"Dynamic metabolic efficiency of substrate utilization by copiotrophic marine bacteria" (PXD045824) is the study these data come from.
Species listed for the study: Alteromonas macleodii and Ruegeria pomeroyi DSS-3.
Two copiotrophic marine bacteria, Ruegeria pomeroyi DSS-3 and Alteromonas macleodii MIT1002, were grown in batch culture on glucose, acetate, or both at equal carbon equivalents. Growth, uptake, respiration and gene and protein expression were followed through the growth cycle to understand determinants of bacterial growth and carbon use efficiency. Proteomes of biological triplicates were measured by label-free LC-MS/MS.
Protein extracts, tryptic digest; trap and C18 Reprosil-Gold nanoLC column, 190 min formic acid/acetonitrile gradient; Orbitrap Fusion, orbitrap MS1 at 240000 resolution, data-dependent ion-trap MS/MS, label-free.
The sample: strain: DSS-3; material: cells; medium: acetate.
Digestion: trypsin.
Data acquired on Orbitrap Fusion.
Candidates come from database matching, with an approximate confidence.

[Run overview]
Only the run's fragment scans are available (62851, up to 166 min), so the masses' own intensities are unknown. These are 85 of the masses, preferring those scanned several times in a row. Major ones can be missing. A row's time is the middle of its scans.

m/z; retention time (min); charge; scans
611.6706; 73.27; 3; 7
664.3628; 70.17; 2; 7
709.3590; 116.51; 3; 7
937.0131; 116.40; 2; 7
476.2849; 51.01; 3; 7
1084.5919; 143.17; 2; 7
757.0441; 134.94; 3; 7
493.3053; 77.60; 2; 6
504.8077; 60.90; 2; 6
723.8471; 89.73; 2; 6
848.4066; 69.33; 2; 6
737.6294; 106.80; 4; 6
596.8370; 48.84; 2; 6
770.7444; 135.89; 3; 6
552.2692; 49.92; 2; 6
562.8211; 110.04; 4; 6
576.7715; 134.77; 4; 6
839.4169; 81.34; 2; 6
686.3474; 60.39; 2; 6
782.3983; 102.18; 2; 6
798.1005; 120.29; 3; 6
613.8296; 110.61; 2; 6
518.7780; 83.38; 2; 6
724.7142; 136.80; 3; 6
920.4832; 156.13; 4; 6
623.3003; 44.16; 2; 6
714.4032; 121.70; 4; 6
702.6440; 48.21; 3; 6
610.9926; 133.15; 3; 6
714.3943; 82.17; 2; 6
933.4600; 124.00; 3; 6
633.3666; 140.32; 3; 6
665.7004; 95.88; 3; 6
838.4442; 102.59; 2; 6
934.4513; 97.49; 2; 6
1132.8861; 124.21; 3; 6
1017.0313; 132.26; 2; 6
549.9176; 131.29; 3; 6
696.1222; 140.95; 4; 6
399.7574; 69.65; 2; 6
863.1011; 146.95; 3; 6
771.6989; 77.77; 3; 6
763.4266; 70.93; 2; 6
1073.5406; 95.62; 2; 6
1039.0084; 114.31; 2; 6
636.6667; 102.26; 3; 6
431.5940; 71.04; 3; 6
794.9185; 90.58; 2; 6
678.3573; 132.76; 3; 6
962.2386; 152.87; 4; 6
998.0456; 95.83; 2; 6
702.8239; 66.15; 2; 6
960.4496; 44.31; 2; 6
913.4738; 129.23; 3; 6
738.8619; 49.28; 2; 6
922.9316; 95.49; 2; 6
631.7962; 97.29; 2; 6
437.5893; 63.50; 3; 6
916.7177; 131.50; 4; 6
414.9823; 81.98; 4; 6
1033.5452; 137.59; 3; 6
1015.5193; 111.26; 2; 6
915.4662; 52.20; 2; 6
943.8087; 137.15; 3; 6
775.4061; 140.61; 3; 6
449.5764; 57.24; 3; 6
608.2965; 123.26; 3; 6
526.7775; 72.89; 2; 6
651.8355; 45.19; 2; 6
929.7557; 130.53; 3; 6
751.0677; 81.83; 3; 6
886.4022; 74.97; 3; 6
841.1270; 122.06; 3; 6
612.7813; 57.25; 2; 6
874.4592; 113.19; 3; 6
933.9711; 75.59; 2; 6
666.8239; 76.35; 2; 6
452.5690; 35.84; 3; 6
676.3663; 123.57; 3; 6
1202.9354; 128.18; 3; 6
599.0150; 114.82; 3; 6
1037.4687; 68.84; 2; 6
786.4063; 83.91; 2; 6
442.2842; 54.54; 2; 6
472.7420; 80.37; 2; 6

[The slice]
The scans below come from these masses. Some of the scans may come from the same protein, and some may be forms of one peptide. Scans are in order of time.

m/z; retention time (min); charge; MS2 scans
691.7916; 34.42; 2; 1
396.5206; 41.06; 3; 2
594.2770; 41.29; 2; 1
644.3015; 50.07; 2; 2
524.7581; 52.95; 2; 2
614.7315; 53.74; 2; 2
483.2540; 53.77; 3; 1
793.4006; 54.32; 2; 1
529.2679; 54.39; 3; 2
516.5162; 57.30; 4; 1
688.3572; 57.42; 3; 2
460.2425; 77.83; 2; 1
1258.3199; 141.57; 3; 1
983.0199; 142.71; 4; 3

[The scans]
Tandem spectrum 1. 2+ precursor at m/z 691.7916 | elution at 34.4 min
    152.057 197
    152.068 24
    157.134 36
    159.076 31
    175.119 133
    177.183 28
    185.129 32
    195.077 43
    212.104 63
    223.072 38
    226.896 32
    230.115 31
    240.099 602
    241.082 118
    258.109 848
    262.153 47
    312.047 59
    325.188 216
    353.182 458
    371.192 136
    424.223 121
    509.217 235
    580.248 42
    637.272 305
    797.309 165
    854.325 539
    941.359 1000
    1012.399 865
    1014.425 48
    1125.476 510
Marked peaks: y1 +R = 175.12 | y2 +S = 262.15 | y4 +SC(+57.02) = 509.22 | y5 +A = 580.25 | y6 +G = 637.27 | y7 +C(+57.02) = 797.31 | y8 +G = 854.33 | y9 +S = 941.36 | y10 +A = 1012.40 | y11 +I = 1125.48 | b2 +EQ = 258.11 | b3 +I = 371.19 | b2-H2O = 240.10 | b2-NH3 = 241.08 | b3-H2O = 353.18 | b4-H2O = 424.22 | a2 = 230.12 | internal-IA-CO = 157.13 | internal-AS = 159.08 | internal-IA = 185.13
Sequence: EQIASGC(+57.02)GASC(+57.02)SR 99%

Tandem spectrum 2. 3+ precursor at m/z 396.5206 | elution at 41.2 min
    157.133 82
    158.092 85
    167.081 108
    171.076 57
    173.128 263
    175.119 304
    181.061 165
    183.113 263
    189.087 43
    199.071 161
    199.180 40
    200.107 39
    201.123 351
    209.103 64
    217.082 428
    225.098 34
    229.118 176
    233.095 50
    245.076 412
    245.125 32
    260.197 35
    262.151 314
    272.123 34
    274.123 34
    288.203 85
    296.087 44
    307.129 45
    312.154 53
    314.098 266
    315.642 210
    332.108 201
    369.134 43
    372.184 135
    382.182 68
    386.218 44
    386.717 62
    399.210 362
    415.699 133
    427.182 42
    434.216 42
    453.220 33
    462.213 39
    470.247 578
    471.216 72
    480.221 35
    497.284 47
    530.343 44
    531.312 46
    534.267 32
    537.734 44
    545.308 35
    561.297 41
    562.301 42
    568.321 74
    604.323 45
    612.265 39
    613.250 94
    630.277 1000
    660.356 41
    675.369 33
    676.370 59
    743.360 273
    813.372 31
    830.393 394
Marked peaks: y1 +R = 175.12 | y2 +S = 262.15 | y3 +H = 399.21 | y3^2 = 200.11 | y4 +A = 470.25 | y5 +C(+57.02) = 630.28 | y5^2 = 315.64 | y6 +L = 743.36 | y6^2 = 372.18 | y7 +S = 830.39 | y7^2 = 415.70 | y8^2 +E = 480.22 | y9^2 +D = 537.73 | b2 +LD = 229.12 | y1-NH3 = 158.09 | y2-NH3 = 245.13 | y3-NH3 = 382.18 | y4-NH3 = 453.22 | y5-H2O = 612.27 | y5-NH3 = 613.25 | y5-NH3^2 = 307.13 | y7-NH3 = 813.37 | y8-H2O^2 = 471.22 | b4-H2O = 427.18 | a2 = 201.12 | internal-ES-CO = 189.09 | internal-ES-H2O = 199.07 | internal-AH = 209.10 | internal-ES = 217.08 | internal-HS = 225.10 | internal-DE = 245.08 | internal-LC(+57.02) = 274.12 | internal-DES-H2O = 314.10 | internal-DES = 332.11 | internal-C(+57.02)AH = 369.13
Sequence: LDESLC(+57.02)AHSR 99%

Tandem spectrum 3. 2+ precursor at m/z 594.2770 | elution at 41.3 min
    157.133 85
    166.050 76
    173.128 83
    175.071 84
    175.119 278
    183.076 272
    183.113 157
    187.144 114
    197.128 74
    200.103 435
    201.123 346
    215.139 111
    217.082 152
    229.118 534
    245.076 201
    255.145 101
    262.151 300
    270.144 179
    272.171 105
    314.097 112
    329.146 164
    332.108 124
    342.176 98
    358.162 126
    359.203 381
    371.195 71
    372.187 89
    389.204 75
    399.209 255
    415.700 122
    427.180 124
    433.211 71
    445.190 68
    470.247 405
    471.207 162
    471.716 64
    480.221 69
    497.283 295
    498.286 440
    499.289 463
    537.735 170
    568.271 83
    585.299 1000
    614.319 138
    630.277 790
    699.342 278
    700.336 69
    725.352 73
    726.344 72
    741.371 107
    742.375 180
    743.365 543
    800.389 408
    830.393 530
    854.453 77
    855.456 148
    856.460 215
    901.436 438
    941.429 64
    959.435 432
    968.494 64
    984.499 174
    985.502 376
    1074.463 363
The same neutral mass as scan 2, in a different charge state and at about the same time. Shared peaks include that scan's y4, y5, y6, y6^2, y7, y7^2, y8^2 and y9^2.
Marked peaks: y1 +R = 175.12 | y2 +S = 262.15 | y3 +H = 399.21 | y4 +A = 470.25 | y5 +C(+57.02) = 630.28 | y6 +L = 743.37 | y6^2 = 372.19 | y7 +S = 830.39 | y7^2 = 415.70 | y8 +E = 959.44 | y8^2 = 480.22 | y9 +D = 1074.46 | y9^2 = 537.74 | b2 +LD = 229.12 | b3 +E = 358.16 | b4 +S = 445.19 | y6-H2O = 725.35 | y8-H2O = 941.43 | b4-H2O = 427.18 | a2 = 201.12 | internal-ES = 217.08 | internal-DE = 245.08 | internal-DES-H2O = 314.10 | internal-DES = 332.11
Sequence: LDESLC(+57.02)AHSR 99%
Probable co-eluting peptide: SSLTTNPEPSR/2 at m/z 594.80, with b2 = 175.07 | y3 = 359.20 | b4 = 389.20 | y5 = 585.30 | y6 = 699.34 | y7 = 800.39 | y8 = 901.44

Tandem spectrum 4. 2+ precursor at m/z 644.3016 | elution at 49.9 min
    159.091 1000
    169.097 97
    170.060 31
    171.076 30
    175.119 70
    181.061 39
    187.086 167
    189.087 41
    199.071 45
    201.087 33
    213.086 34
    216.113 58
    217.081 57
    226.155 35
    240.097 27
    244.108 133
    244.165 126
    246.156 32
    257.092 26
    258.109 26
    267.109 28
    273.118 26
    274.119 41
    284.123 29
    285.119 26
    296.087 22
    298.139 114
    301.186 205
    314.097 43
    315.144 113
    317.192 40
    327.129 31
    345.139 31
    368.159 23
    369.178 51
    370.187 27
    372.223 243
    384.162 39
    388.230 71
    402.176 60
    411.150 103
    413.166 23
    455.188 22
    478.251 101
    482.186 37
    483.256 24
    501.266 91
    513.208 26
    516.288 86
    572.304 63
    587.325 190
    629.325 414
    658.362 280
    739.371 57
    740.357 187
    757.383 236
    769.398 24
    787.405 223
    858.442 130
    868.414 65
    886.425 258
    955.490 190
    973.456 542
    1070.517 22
Marked peaks: y2 +PK = 244.17 | y3 +G = 301.19 | y4 +A = 372.22 | y5 +E = 501.27 | y6 +A = 572.30 | y7 +G = 629.33 | y8 +Q = 757.38 | y9 +E = 886.43 | y10 +S = 973.46 | b3 +AGW = 315.14 | b4 +S = 402.18 | y2-H2O = 226.16 | y5-H2O = 483.26 | y8-H2O = 739.37 | y8-NH3 = 740.36 | y8-H2O^2 = 370.19 | y9-H2O = 868.41 | b4-H2O = 384.16 | b5-H2O = 513.21 | internal-SE-CO = 189.09 | internal-SE-H2O = 199.07 | internal-AE = 201.09 | internal-GW-CO = 216.11 | internal-SE = 217.08 | internal-EQ-H2O = 240.10 | internal-GW = 244.11 | internal-EQ = 258.11 | internal-WS = 274.12 | internal-SEQ-H2O = 327.13 | internal-SEQ = 345.14 | imm W = 159.09
Sequence: AGWSEQGAEAGPK 99%

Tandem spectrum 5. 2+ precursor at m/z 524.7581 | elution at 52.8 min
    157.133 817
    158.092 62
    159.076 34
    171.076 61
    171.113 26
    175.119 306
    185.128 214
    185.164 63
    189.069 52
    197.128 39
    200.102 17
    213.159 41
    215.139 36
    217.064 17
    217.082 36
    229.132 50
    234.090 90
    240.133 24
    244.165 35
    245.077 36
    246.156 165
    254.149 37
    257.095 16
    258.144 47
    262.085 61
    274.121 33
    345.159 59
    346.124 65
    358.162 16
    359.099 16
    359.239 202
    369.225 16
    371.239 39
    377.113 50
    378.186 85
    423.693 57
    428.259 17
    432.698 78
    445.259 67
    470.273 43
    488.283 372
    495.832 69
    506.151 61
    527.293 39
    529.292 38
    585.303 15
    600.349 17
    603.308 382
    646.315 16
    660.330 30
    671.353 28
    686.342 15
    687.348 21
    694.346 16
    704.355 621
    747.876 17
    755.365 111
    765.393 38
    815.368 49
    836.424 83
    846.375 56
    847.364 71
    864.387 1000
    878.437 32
Marked peaks: y1 +R = 175.12 | y2 +A = 246.16 | y3 +I = 359.24 | y4 +E = 488.28 | y5 +D = 603.31 | y6 +T = 704.36 | y7 +C(+57.02) = 864.39 | y7^2 = 432.70 | b2 +AL = 185.13 | b3 +C(+57.02) = 345.16 | y1-NH3 = 158.09 | y2-NH3 = 229.13 | y4-H2O = 470.27 | y5-H2O = 585.30 | y6-H2O = 686.34 | y7-H2O = 846.38 | y7-NH3 = 847.36 | y7-H2O^2 = 423.69 | a2 = 157.13 | internal-TD = 217.08 | internal-C(+57.02)T-CO = 234.09 | internal-DE = 245.08 | internal-C(+57.02)T = 262.09 | internal-LC(+57.02) = 274.12 | internal-TDE = 346.12 | internal-DEI = 358.16 | internal-C(+57.02)TD-H2O = 359.10 | internal-C(+57.02)TD = 377.11 | internal-C(+57.02)TDE = 506.15
Sequence: ALC(+57.02)TDEIAR 99%

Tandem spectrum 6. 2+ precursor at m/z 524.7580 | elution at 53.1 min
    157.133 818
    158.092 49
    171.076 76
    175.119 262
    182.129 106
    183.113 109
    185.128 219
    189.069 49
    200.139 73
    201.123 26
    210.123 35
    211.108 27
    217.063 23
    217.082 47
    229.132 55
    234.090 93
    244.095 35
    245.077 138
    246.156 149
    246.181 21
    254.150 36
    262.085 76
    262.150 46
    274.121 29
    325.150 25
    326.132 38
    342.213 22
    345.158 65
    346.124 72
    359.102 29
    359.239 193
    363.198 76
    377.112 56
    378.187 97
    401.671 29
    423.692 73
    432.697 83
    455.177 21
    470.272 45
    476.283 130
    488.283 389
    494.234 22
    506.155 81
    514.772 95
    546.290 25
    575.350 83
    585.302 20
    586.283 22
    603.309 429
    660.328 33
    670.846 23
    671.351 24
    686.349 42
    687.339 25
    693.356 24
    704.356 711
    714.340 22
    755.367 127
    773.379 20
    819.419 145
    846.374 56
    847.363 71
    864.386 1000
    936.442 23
Same precursor as scan 5 and at about the same time. Shared peaks include scan 5's y1, y2, y3, y4, y5, y6, y7 and y7^2.
Marked peaks: y1 +R = 175.12 | y2 +A = 246.16 | y3 +I = 359.24 | y4 +E = 488.28 | y5 +D = 603.31 | y6 +T = 704.36 | y7 +C(+57.02) = 864.39 | y7^2 = 432.70 | b2 +AL = 185.13 | b3 +C(+57.02) = 345.16 | y1-NH3 = 158.09 | y2-NH3 = 229.13 | y3-NH3 = 342.21 | y4-H2O = 470.27 | y5-H2O = 585.30 | y5-NH3 = 586.28 | y6-H2O = 686.35 | y7-H2O = 846.37 | y7-NH3 = 847.36 | y7-H2O^2 = 423.69 | a2 = 157.13 | internal-TD = 217.08 | internal-C(+57.02)T-CO = 234.09 | internal-DE = 245.08 | internal-C(+57.02)T = 262.09 | internal-LC(+57.02) = 274.12 | internal-TDE = 346.12 | internal-C(+57.02)TD-H2O = 359.10 | internal-C(+57.02)TD = 377.11 | internal-C(+57.02)TDE = 506.16
Sequence: ALC(+57.02)TDEIAR 99%
Probable co-eluting peptide: QVDEVLTSR/2 at m/z 523.78, with y2 = 262.15 | y3 = 363.20 | y4 = 476.28 | y5 = 575.35 | y7 = 819.42

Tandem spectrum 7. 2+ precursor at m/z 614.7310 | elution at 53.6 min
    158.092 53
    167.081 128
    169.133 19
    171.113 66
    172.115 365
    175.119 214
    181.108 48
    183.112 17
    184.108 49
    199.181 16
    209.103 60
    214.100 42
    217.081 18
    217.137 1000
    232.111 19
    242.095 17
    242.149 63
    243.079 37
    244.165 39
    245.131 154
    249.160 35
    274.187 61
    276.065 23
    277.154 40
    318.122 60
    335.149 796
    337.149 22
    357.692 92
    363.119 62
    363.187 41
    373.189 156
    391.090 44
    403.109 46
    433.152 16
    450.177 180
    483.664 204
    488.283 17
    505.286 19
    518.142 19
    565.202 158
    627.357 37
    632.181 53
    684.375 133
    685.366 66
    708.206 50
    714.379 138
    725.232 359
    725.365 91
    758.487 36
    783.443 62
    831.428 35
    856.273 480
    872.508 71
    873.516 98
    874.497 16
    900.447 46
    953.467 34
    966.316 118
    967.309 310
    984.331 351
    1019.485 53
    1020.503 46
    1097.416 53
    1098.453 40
Marked peaks: y1 +R = 175.12 | y2 +C(+57.02) = 335.15 | y3 +D = 450.18 | y4 +D = 565.20 | y5 +C(+57.02) = 725.23 | y5^2 = 363.12 | y6 +M = 856.27 | y7 +Q = 984.33 | y8 +I = 1097.42 | b2 +MI = 245.13 | b3 +Q = 373.19 | y1-NH3 = 158.09 | y2-NH3 = 318.12 | y3-NH3 = 433.15 | y5-NH3 = 708.21 | y7-H2O = 966.32 | y7-NH3 = 967.31 | y7-H2O^2 = 483.66 | a2 = 217.14 | internal-IQ = 242.15 | internal-C(+57.02)D = 276.07 | internal-C(+57.02)DD = 391.09
Sequence: MIQMC(+57.02)DDC(+57.02)R 99%

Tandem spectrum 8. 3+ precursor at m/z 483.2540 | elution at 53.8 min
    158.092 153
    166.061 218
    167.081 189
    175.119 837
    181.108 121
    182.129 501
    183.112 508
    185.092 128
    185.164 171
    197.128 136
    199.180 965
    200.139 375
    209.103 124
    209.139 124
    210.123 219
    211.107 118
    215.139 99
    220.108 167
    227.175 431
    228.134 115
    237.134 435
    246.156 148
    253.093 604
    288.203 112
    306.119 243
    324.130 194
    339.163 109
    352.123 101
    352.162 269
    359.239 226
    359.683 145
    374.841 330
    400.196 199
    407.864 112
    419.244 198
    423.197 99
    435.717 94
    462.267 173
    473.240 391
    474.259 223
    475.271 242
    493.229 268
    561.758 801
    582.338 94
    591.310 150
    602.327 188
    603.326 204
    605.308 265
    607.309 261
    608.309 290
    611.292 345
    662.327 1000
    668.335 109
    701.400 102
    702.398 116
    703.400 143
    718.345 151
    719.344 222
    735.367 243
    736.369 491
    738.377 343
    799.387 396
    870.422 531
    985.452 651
Marked peaks: y1 +R = 175.12 | y2 +I = 288.20 | y3 +M = 419.24 | y3^2 = 210.12 | y5 +GE = 605.31 | y6 +G = 662.33 | y7 +H = 799.39 | y7^2 = 400.20 | y8 +A = 870.42 | y8^2 = 435.72 | y9 +D = 985.45 | y9^2 = 493.23 | y10^2 +H = 561.76 | y10^3 = 374.84 | y11^2 +V = 611.29 | y11^3 = 407.86 | b2 +LL = 227.18 | y1-NH3 = 158.09 | a2 = 199.18 | internal-AH-CO = 181.11 | internal-AH = 209.10 | internal-VH-CO = 209.14 | internal-VH = 237.13 | internal-HD = 253.09 | internal-HDA = 324.13 | internal-VHD = 352.16 | internal-VHDA = 423.20
Sequence: LLVHDAHGGEMIR 99%

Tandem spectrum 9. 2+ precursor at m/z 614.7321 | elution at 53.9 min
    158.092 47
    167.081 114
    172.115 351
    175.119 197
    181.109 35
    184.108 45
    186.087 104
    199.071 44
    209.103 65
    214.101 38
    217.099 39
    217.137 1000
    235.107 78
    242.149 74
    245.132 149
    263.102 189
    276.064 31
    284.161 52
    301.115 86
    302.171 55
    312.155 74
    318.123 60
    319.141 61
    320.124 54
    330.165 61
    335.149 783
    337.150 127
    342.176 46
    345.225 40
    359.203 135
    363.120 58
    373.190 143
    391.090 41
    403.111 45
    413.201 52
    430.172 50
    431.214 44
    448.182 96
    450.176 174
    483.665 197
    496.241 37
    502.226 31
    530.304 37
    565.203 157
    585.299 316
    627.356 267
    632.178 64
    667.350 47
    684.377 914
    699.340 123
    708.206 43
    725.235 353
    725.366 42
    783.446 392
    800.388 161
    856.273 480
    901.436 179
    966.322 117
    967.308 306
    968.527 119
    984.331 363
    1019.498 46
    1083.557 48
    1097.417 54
Same precursor as scan 7 and at about the same time. Recurring here: scan 7's y2, y3, y4, y5, y5^2, y6, y7 and y8.
Marked peaks: y1 +R = 175.12 | y2 +C(+57.02) = 335.15 | y3 +D = 450.18 | y4 +D = 565.20 | y5 +C(+57.02) = 725.24 | y5^2 = 363.12 | y6 +M = 856.27 | y7 +Q = 984.33 | y8 +I = 1097.42 | b2 +MI = 245.13 | b3 +Q = 373.19 | y1-NH3 = 158.09 | y2-NH3 = 318.12 | y5-NH3 = 708.21 | y7-H2O = 966.32 | y7-NH3 = 967.31 | y7-H2O^2 = 483.67 | a2 = 217.14 | internal-IQ = 242.15 | internal-C(+57.02)D = 276.06 | internal-C(+57.02)DD = 391.09
Sequence: MIQMC(+57.02)DDC(+57.02)R 99%

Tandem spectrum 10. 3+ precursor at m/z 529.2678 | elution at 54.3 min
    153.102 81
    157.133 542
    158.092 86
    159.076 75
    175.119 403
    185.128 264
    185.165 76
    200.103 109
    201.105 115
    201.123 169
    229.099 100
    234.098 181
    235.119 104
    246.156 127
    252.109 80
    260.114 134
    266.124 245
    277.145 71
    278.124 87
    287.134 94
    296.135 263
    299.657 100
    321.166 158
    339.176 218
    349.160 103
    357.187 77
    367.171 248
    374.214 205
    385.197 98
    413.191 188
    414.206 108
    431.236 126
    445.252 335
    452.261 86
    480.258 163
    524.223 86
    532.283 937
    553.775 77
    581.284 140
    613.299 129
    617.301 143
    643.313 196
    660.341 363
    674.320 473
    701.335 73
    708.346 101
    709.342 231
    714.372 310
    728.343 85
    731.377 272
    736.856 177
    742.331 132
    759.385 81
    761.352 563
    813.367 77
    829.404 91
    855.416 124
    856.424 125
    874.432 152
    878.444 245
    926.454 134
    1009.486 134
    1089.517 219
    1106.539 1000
Marked peaks: y1 +R = 175.12 | y2 +A = 246.16 | y3 +Q = 374.21 | y4 +A = 445.25 | y5 +S = 532.28 | y6 +Q = 660.34 | y7 +A = 731.38 | y8 +F = 878.44 | y9 +M = 1009.49 | y10 +P = 1106.54 | y10^2 = 553.78 | y13^2 +GTH = 701.34 | y14^2 +A = 736.86 | b2 +LA = 185.13 | b5 +GTH = 480.26 | b7 +PM = 708.35 | b8 +F = 855.42 | b9 +A = 926.45 | y1-NH3 = 158.09 | y3-NH3 = 357.19 | y6-NH3 = 643.31 | y10-NH3 = 1089.52 | y11-H2O^2 = 613.30 | y14-NH3^2 = 728.34 | a2 = 157.13 | a5 = 452.26 | internal-GT = 159.08 | internal-AQ = 200.10 | internal-PM-CO = 201.11 | internal-PM = 229.10 | internal-HP = 235.12 | internal-GTH-H2O = 278.12 | internal-AQS = 287.13 | internal-GTH = 296.14 | internal-AGTH = 367.17 | b8 M+1 = 856.42
Sequence: LAGTHPMFAQSAQAR 99%
Probable co-eluting peptide: AGHFPAQLSGGEQQR/3 at m/z 528.26, with b3 = 266.12 | b4 = 413.19 | y3 = 431.24 | b6 = 581.28 | y5 = 617.30 | y6 = 674.32 | b7 = 709.34 | y7 = 761.35 | y8 = 874.43

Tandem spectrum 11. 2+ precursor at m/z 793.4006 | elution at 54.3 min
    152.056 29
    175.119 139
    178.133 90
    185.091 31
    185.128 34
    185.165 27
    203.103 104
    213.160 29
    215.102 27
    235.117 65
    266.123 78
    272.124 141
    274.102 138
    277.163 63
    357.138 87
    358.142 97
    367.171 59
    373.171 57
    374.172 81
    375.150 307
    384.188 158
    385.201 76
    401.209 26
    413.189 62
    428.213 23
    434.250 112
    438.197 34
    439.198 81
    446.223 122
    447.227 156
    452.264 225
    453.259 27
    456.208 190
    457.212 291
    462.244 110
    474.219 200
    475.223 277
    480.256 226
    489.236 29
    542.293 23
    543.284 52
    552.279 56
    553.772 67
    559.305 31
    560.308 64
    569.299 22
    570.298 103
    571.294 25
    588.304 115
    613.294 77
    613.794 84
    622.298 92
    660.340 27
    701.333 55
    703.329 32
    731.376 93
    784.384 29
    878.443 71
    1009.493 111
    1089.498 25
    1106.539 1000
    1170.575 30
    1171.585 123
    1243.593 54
Same neutral mass as scan 10, in a different charge state and at about the same time. The peaks in common include scan 10's y1, y6, y7, y8, y9, y10, y10^2 and y13^2.
Marked peaks: y1 +R = 175.12 | y6 = 660.34 | y7 +A = 731.38 | y8 +F = 878.44 | y9 +M = 1009.49 | y10 +P = 1106.54 | y10^2 = 553.77 | y11 +H = 1243.59 | y11^2 = 622.30 | y13^2 +GT = 701.33 | b2 +LA = 185.13 | b5 +GTH = 480.26 | b8^2 +PMF = 428.21 | y10-NH3 = 1089.50 | y11-H2O^2 = 613.29 | y11-NH3^2 = 613.79 | b5-H2O = 462.24 | b6-H2O = 559.31 | prec-H2O^2 = 784.38 | internal-AGTH = 367.17
Sequence: LAGTHPMFAQSAQAR 99%

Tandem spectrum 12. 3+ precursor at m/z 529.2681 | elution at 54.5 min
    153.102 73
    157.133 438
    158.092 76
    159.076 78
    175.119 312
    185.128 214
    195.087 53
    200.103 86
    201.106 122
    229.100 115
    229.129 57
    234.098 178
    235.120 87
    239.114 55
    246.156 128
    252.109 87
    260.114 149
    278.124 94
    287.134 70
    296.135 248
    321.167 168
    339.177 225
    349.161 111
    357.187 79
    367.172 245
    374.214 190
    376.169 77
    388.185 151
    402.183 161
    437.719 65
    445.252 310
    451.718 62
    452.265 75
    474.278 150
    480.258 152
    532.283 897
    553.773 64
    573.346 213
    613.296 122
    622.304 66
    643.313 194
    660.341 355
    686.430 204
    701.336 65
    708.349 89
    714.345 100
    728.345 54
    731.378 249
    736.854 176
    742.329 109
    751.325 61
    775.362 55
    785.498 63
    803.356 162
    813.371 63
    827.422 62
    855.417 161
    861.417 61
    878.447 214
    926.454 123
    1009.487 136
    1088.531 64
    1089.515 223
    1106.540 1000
The same precursor as scan 10 and at about the same time. The peaks in common include scan 10's y6, y7, y8, y9, y10, y10^2, y13^2 and y14^2.
Marked peaks: y1 +R = 175.12 | y2 +A = 246.16 | y3 +Q = 374.21 | y4 +A = 445.25 | y5 +S = 532.28 | y6 +Q = 660.34 | y7 +A = 731.38 | y8 +F = 878.45 | y9 +M = 1009.49 | y10 +P = 1106.54 | y10^2 = 553.77 | y11^2 +H = 622.30 | y13^2 +GT = 701.34 | y14^2 +A = 736.85 | b2 +LA = 185.13 | b5 +GTH = 480.26 | b7 +PM = 708.35 | b8 +F = 855.42 | b9 +A = 926.45 | y1-NH3 = 158.09 | y2-NH3 = 229.13 | y3-NH3 = 357.19 | y6-NH3 = 643.31 | y8-NH3 = 861.42 | y10-H2O = 1088.53 | y10-NH3 = 1089.52 | y11-H2O^2 = 613.30 | y14-NH3^2 = 728.35 | a2 = 157.13 | a8 = 827.42 | internal-GT = 159.08 | internal-AQ = 200.10 | internal-PM-CO = 201.11 | internal-PM = 229.10 | internal-HP = 235.12 | internal-TH = 239.11 | internal-GTH-H2O = 278.12 | internal-AQS = 287.13 | internal-GTH = 296.14 | internal-AGTH = 367.17 | internal-PMF = 376.17
Sequence: LAGTHPMFAQSAQAR 99%

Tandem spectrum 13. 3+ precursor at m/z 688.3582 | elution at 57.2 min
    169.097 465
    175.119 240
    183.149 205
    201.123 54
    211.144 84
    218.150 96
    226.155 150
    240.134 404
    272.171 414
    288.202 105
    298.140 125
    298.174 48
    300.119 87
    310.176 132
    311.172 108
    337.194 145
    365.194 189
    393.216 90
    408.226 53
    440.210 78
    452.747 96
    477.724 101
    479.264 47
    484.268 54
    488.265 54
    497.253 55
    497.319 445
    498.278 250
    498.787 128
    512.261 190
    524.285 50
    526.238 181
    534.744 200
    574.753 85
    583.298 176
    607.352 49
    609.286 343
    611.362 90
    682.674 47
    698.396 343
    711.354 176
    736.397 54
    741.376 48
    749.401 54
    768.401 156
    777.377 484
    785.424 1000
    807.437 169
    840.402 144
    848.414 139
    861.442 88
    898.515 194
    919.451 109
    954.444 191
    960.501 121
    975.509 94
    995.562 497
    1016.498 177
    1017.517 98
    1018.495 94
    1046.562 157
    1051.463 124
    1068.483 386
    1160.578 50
Marked peaks: y1 +R = 175.12 | y2 +P = 272.17 | y4 +PK = 497.32 | y5 +N = 611.36 | y6 +S = 698.40 | y7 +S = 785.42 | y7^2 = 393.22 | y8 +L = 898.52 | y9 +P = 995.56 | b4 = 365.19 | b5 +F = 512.26 | b6 +A = 583.30 | b7 +Q = 711.35 | b8 +E = 840.40 | b9 +N = 954.44 | b9^2 = 477.72 | b10 +N = 1068.48 | b10^2 = 534.74 | y7-NH3 = 768.40 | b10-NH3 = 1051.46 | b10-NH3^2 = 526.24 | b11-NH3^2 = 574.75 | a5 = 484.27 | prec-NH3^3 = 682.67 | internal-PL-CO = 183.15 | internal-LS = 201.12 | internal-PL = 211.14 | internal-PK = 226.16 | internal-PLS = 298.17
Sequence: VGAHFAQENNPLSSNPKPR 90%

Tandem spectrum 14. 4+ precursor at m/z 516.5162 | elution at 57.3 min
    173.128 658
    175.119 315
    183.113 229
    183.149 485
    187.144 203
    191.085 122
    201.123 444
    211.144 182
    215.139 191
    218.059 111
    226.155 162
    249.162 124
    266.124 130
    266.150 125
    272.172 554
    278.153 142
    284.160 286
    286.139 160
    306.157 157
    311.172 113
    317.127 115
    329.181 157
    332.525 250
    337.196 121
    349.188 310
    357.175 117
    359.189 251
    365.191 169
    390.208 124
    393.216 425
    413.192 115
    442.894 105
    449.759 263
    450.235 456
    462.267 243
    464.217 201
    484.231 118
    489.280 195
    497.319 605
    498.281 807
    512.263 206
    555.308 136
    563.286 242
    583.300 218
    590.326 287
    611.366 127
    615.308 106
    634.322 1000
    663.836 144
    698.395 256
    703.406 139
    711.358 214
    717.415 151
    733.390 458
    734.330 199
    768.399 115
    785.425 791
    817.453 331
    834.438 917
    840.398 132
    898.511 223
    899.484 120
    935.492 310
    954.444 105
Same neutral mass as scan 13, in a different charge state and at about the same time. Shared peaks include scan 13's y1, y2, y4, y5, y6, y7, y7^2 and y8.
Marked peaks: y1 +R = 175.12 | y2 +P = 272.17 | y4 +PK = 497.32 | y4^2 = 249.16 | y5 +N = 611.37 | y6 +S = 698.40 | y7 +S = 785.43 | y7^2 = 393.22 | y8 +L = 898.51 | y8^2 = 449.76 | y9^2 +P = 498.28 | y9^3 = 332.53 | y10^2 +N = 555.31 | b4 = 365.19 | b5 +F = 512.26 | b6 +A = 583.30 | b7 +Q = 711.36 | b8 +E = 840.40 | b9 +N = 954.44 | y7-NH3 = 768.40 | y9-H2O^2 = 489.28 | a4 = 337.20 | internal-GAH = 266.12 | internal-GAHF = 413.19 | internal-HFAQ = 484.23
Sequence: VGAHFAQENNPLSSNPKPR 99%
Probable co-eluting peptide: LTNLQLSSR/2 at m/z 516.30, with b2 = 215.14 | b3 = 329.18 | y4 = 462.27 | y5 = 590.33 | y6 = 703.41 | y7 = 817.45

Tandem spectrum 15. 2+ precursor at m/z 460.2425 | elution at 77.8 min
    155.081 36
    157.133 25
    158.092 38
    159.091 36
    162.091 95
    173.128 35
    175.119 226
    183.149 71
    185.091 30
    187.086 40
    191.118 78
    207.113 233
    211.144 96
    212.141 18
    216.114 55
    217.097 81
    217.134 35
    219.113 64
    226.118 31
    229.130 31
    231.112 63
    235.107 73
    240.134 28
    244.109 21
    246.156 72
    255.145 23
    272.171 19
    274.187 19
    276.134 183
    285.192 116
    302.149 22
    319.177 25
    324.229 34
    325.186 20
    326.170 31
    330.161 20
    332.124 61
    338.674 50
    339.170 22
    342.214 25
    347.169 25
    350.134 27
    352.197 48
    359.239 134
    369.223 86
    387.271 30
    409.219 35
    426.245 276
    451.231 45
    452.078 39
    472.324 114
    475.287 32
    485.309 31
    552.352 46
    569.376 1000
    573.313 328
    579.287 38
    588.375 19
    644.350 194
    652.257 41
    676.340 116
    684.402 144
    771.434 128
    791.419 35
Marked peaks: y1 +R = 175.12 | y2 +P = 272.17 | y3 +P = 369.22 | y4 +G = 426.25 | y5 +F = 573.31 | y6 +A = 644.35 | y7 +F = 791.42 | b3 +GAF = 276.13 | b4 +A = 347.17 | y1-NH3 = 158.09 | y2-NH3 = 255.15 | y3-NH3 = 352.20 | y4-NH3 = 409.22 | a4 = 319.18 | internal-FGP = 302.15
Sequence: GAFAFGPPR 99%
Probable co-eluting peptide: FSDPLIAR/2 at m/z 459.76, with b2 = 235.11 | y2 = 246.16 | b3 = 350.13 | y3 = 359.24 | y4 = 472.32 | y5 = 569.38 | y6 = 684.40 | y7 = 771.43

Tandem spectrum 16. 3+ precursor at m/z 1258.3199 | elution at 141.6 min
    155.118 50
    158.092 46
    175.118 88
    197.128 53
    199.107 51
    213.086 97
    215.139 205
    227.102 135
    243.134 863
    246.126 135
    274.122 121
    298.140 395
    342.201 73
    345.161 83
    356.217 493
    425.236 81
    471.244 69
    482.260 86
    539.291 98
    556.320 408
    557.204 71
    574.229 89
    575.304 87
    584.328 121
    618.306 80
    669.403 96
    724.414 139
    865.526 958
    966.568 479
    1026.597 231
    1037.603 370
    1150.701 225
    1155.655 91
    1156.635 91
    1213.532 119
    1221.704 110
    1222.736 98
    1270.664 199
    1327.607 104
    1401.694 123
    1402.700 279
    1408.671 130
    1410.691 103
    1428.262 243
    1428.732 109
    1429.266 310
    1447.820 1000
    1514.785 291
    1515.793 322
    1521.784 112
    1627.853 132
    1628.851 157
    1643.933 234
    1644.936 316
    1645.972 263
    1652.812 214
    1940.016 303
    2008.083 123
Marked peaks: y1 +R = 175.12 | y5 = 556.32 | y6 +L = 669.40 | y8 +PV = 865.53 | y9 +T = 966.57 | y10 +A = 1037.60 | y11 +L = 1150.70 | y14 +PEA = 1447.82 | y14^2 = 724.41 | y16 +PV = 1643.93 | y27^2 = 1428.26 | b2 +LE = 243.13 | b3 +L = 356.22 | b5 +LD = 584.33 | y1-NH3 = 158.09 | y5-NH3 = 539.29 | a2 = 215.14 | internal-PV = 197.13 | internal-TP = 199.11 | internal-DP = 213.09 | internal-PE = 227.10 | internal-EAP = 298.14 | internal-LLD = 342.20 | internal-ELLD = 471.24 | internal-PEALA = 482.26 | y16 M+1 = 1644.94
Sequence: LELLDFADPDALSDHLYEAPVPEALATPVLPLGNR selected as M+1 90%

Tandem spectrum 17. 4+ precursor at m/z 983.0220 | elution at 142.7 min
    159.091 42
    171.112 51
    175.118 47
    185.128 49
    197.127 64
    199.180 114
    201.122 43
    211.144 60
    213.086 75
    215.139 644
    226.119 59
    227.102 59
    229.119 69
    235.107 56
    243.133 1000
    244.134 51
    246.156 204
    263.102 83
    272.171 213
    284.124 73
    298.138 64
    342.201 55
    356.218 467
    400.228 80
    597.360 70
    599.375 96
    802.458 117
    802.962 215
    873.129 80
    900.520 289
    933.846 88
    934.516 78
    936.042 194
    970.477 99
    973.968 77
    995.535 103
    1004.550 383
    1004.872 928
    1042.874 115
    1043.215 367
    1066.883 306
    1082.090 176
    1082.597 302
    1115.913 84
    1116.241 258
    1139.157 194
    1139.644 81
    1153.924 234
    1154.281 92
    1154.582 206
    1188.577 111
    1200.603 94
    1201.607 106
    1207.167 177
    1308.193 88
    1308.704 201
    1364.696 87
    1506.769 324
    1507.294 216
Marked peaks: y1 +R = 175.12 | y11^2 = 597.36 | y15^2 = 802.46 | y17^2 +PV = 900.52 | y18^2 +A = 936.04 | y20^2 +YE = 1082.09 | y22^2 +HL = 1207.17 | y24^2 +SD = 1308.19 | y26^3 +AL = 933.85 | y28^3 +PD = 1004.55 | y29^3 +D = 1042.87 | y32^3 +DFA = 1153.92 | b2 +LE = 243.13 | b3 +L = 356.22 | a2 = 215.14 | internal-ADP = 284.12 | internal-EAP = 298.14 | internal-LLD = 342.20 | y15^2 M+1 = 802.96 | y29^3 M+1 = 1043.22 | y20^2 M+1 = 1082.60 | y24^2 M+1 = 1308.70
Sequence: LELLDFADPDALSDHLYEAPVPEALATPVLPLGNRR selected as M+1 90%

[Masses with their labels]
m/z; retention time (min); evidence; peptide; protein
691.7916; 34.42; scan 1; EQIASGC(+57.02)GASC(+57.02)SR; Iron-sulfur cluster-binding protein (Q5LSG8)
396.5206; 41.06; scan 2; LDESLC(+57.02)AHSR; Iron-sulfur cluster-binding protein (Q5LSG8)
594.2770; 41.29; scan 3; LDESLC(+57.02)AHSR; Iron-sulfur cluster-binding protein (Q5LSG8)
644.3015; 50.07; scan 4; AGWSEQGAEAGPK; Iron-sulfur cluster-binding protein (Q5LSG8)
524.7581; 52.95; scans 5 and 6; ALC(+57.02)TDEIAR; Iron-sulfur cluster-binding protein (Q5LSG8)
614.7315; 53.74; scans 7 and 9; MIQMC(+57.02)DDC(+57.02)R; Iron-sulfur cluster-binding protein (Q5LSG8)
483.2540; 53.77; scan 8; LLVHDAHGGEMIR; Iron-sulfur cluster-binding protein (Q5LSG8)
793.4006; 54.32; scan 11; LAGTHPMFAQSAQAR; Iron-sulfur cluster-binding protein (Q5LSG8)
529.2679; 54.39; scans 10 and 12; LAGTHPMFAQSAQAR; Iron-sulfur cluster-binding protein (Q5LSG8)
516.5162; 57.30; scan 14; VGAHFAQENNPLSSNPKPR; Iron-sulfur cluster-binding protein (Q5LSG8)
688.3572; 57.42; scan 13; VGAHFAQENNPLSSNPKPR; Iron-sulfur cluster-binding protein (Q5LSG8)
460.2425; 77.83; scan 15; GAFAFGPPR; Iron-sulfur cluster-binding protein (Q5LSG8)
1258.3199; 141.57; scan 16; LELLDFADPDALSDHLYEAPVPEALATPVLPLGNR selected as M+1; Iron-sulfur cluster-binding protein (Q5LSG8)
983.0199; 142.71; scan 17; LELLDFADPDALSDHLYEAPVPEALATPVLPLGNRR selected as M+1; Iron-sulfur cluster-binding protein (Q5LSG8)

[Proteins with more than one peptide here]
- Scans 1, 2, 3, 4, 5, 6, 7, 8, 9, 10, 11, 12, 13, 14, 15, 16 and 17: 11 peptides of Iron-sulfur cluster-binding protein (SPO1800, Q5LSG8). These scans cover residues 19-31, 35-43, 85-97, 193-201, 263-272, 350-362, 431-466 and 593-635 of its 649 residues.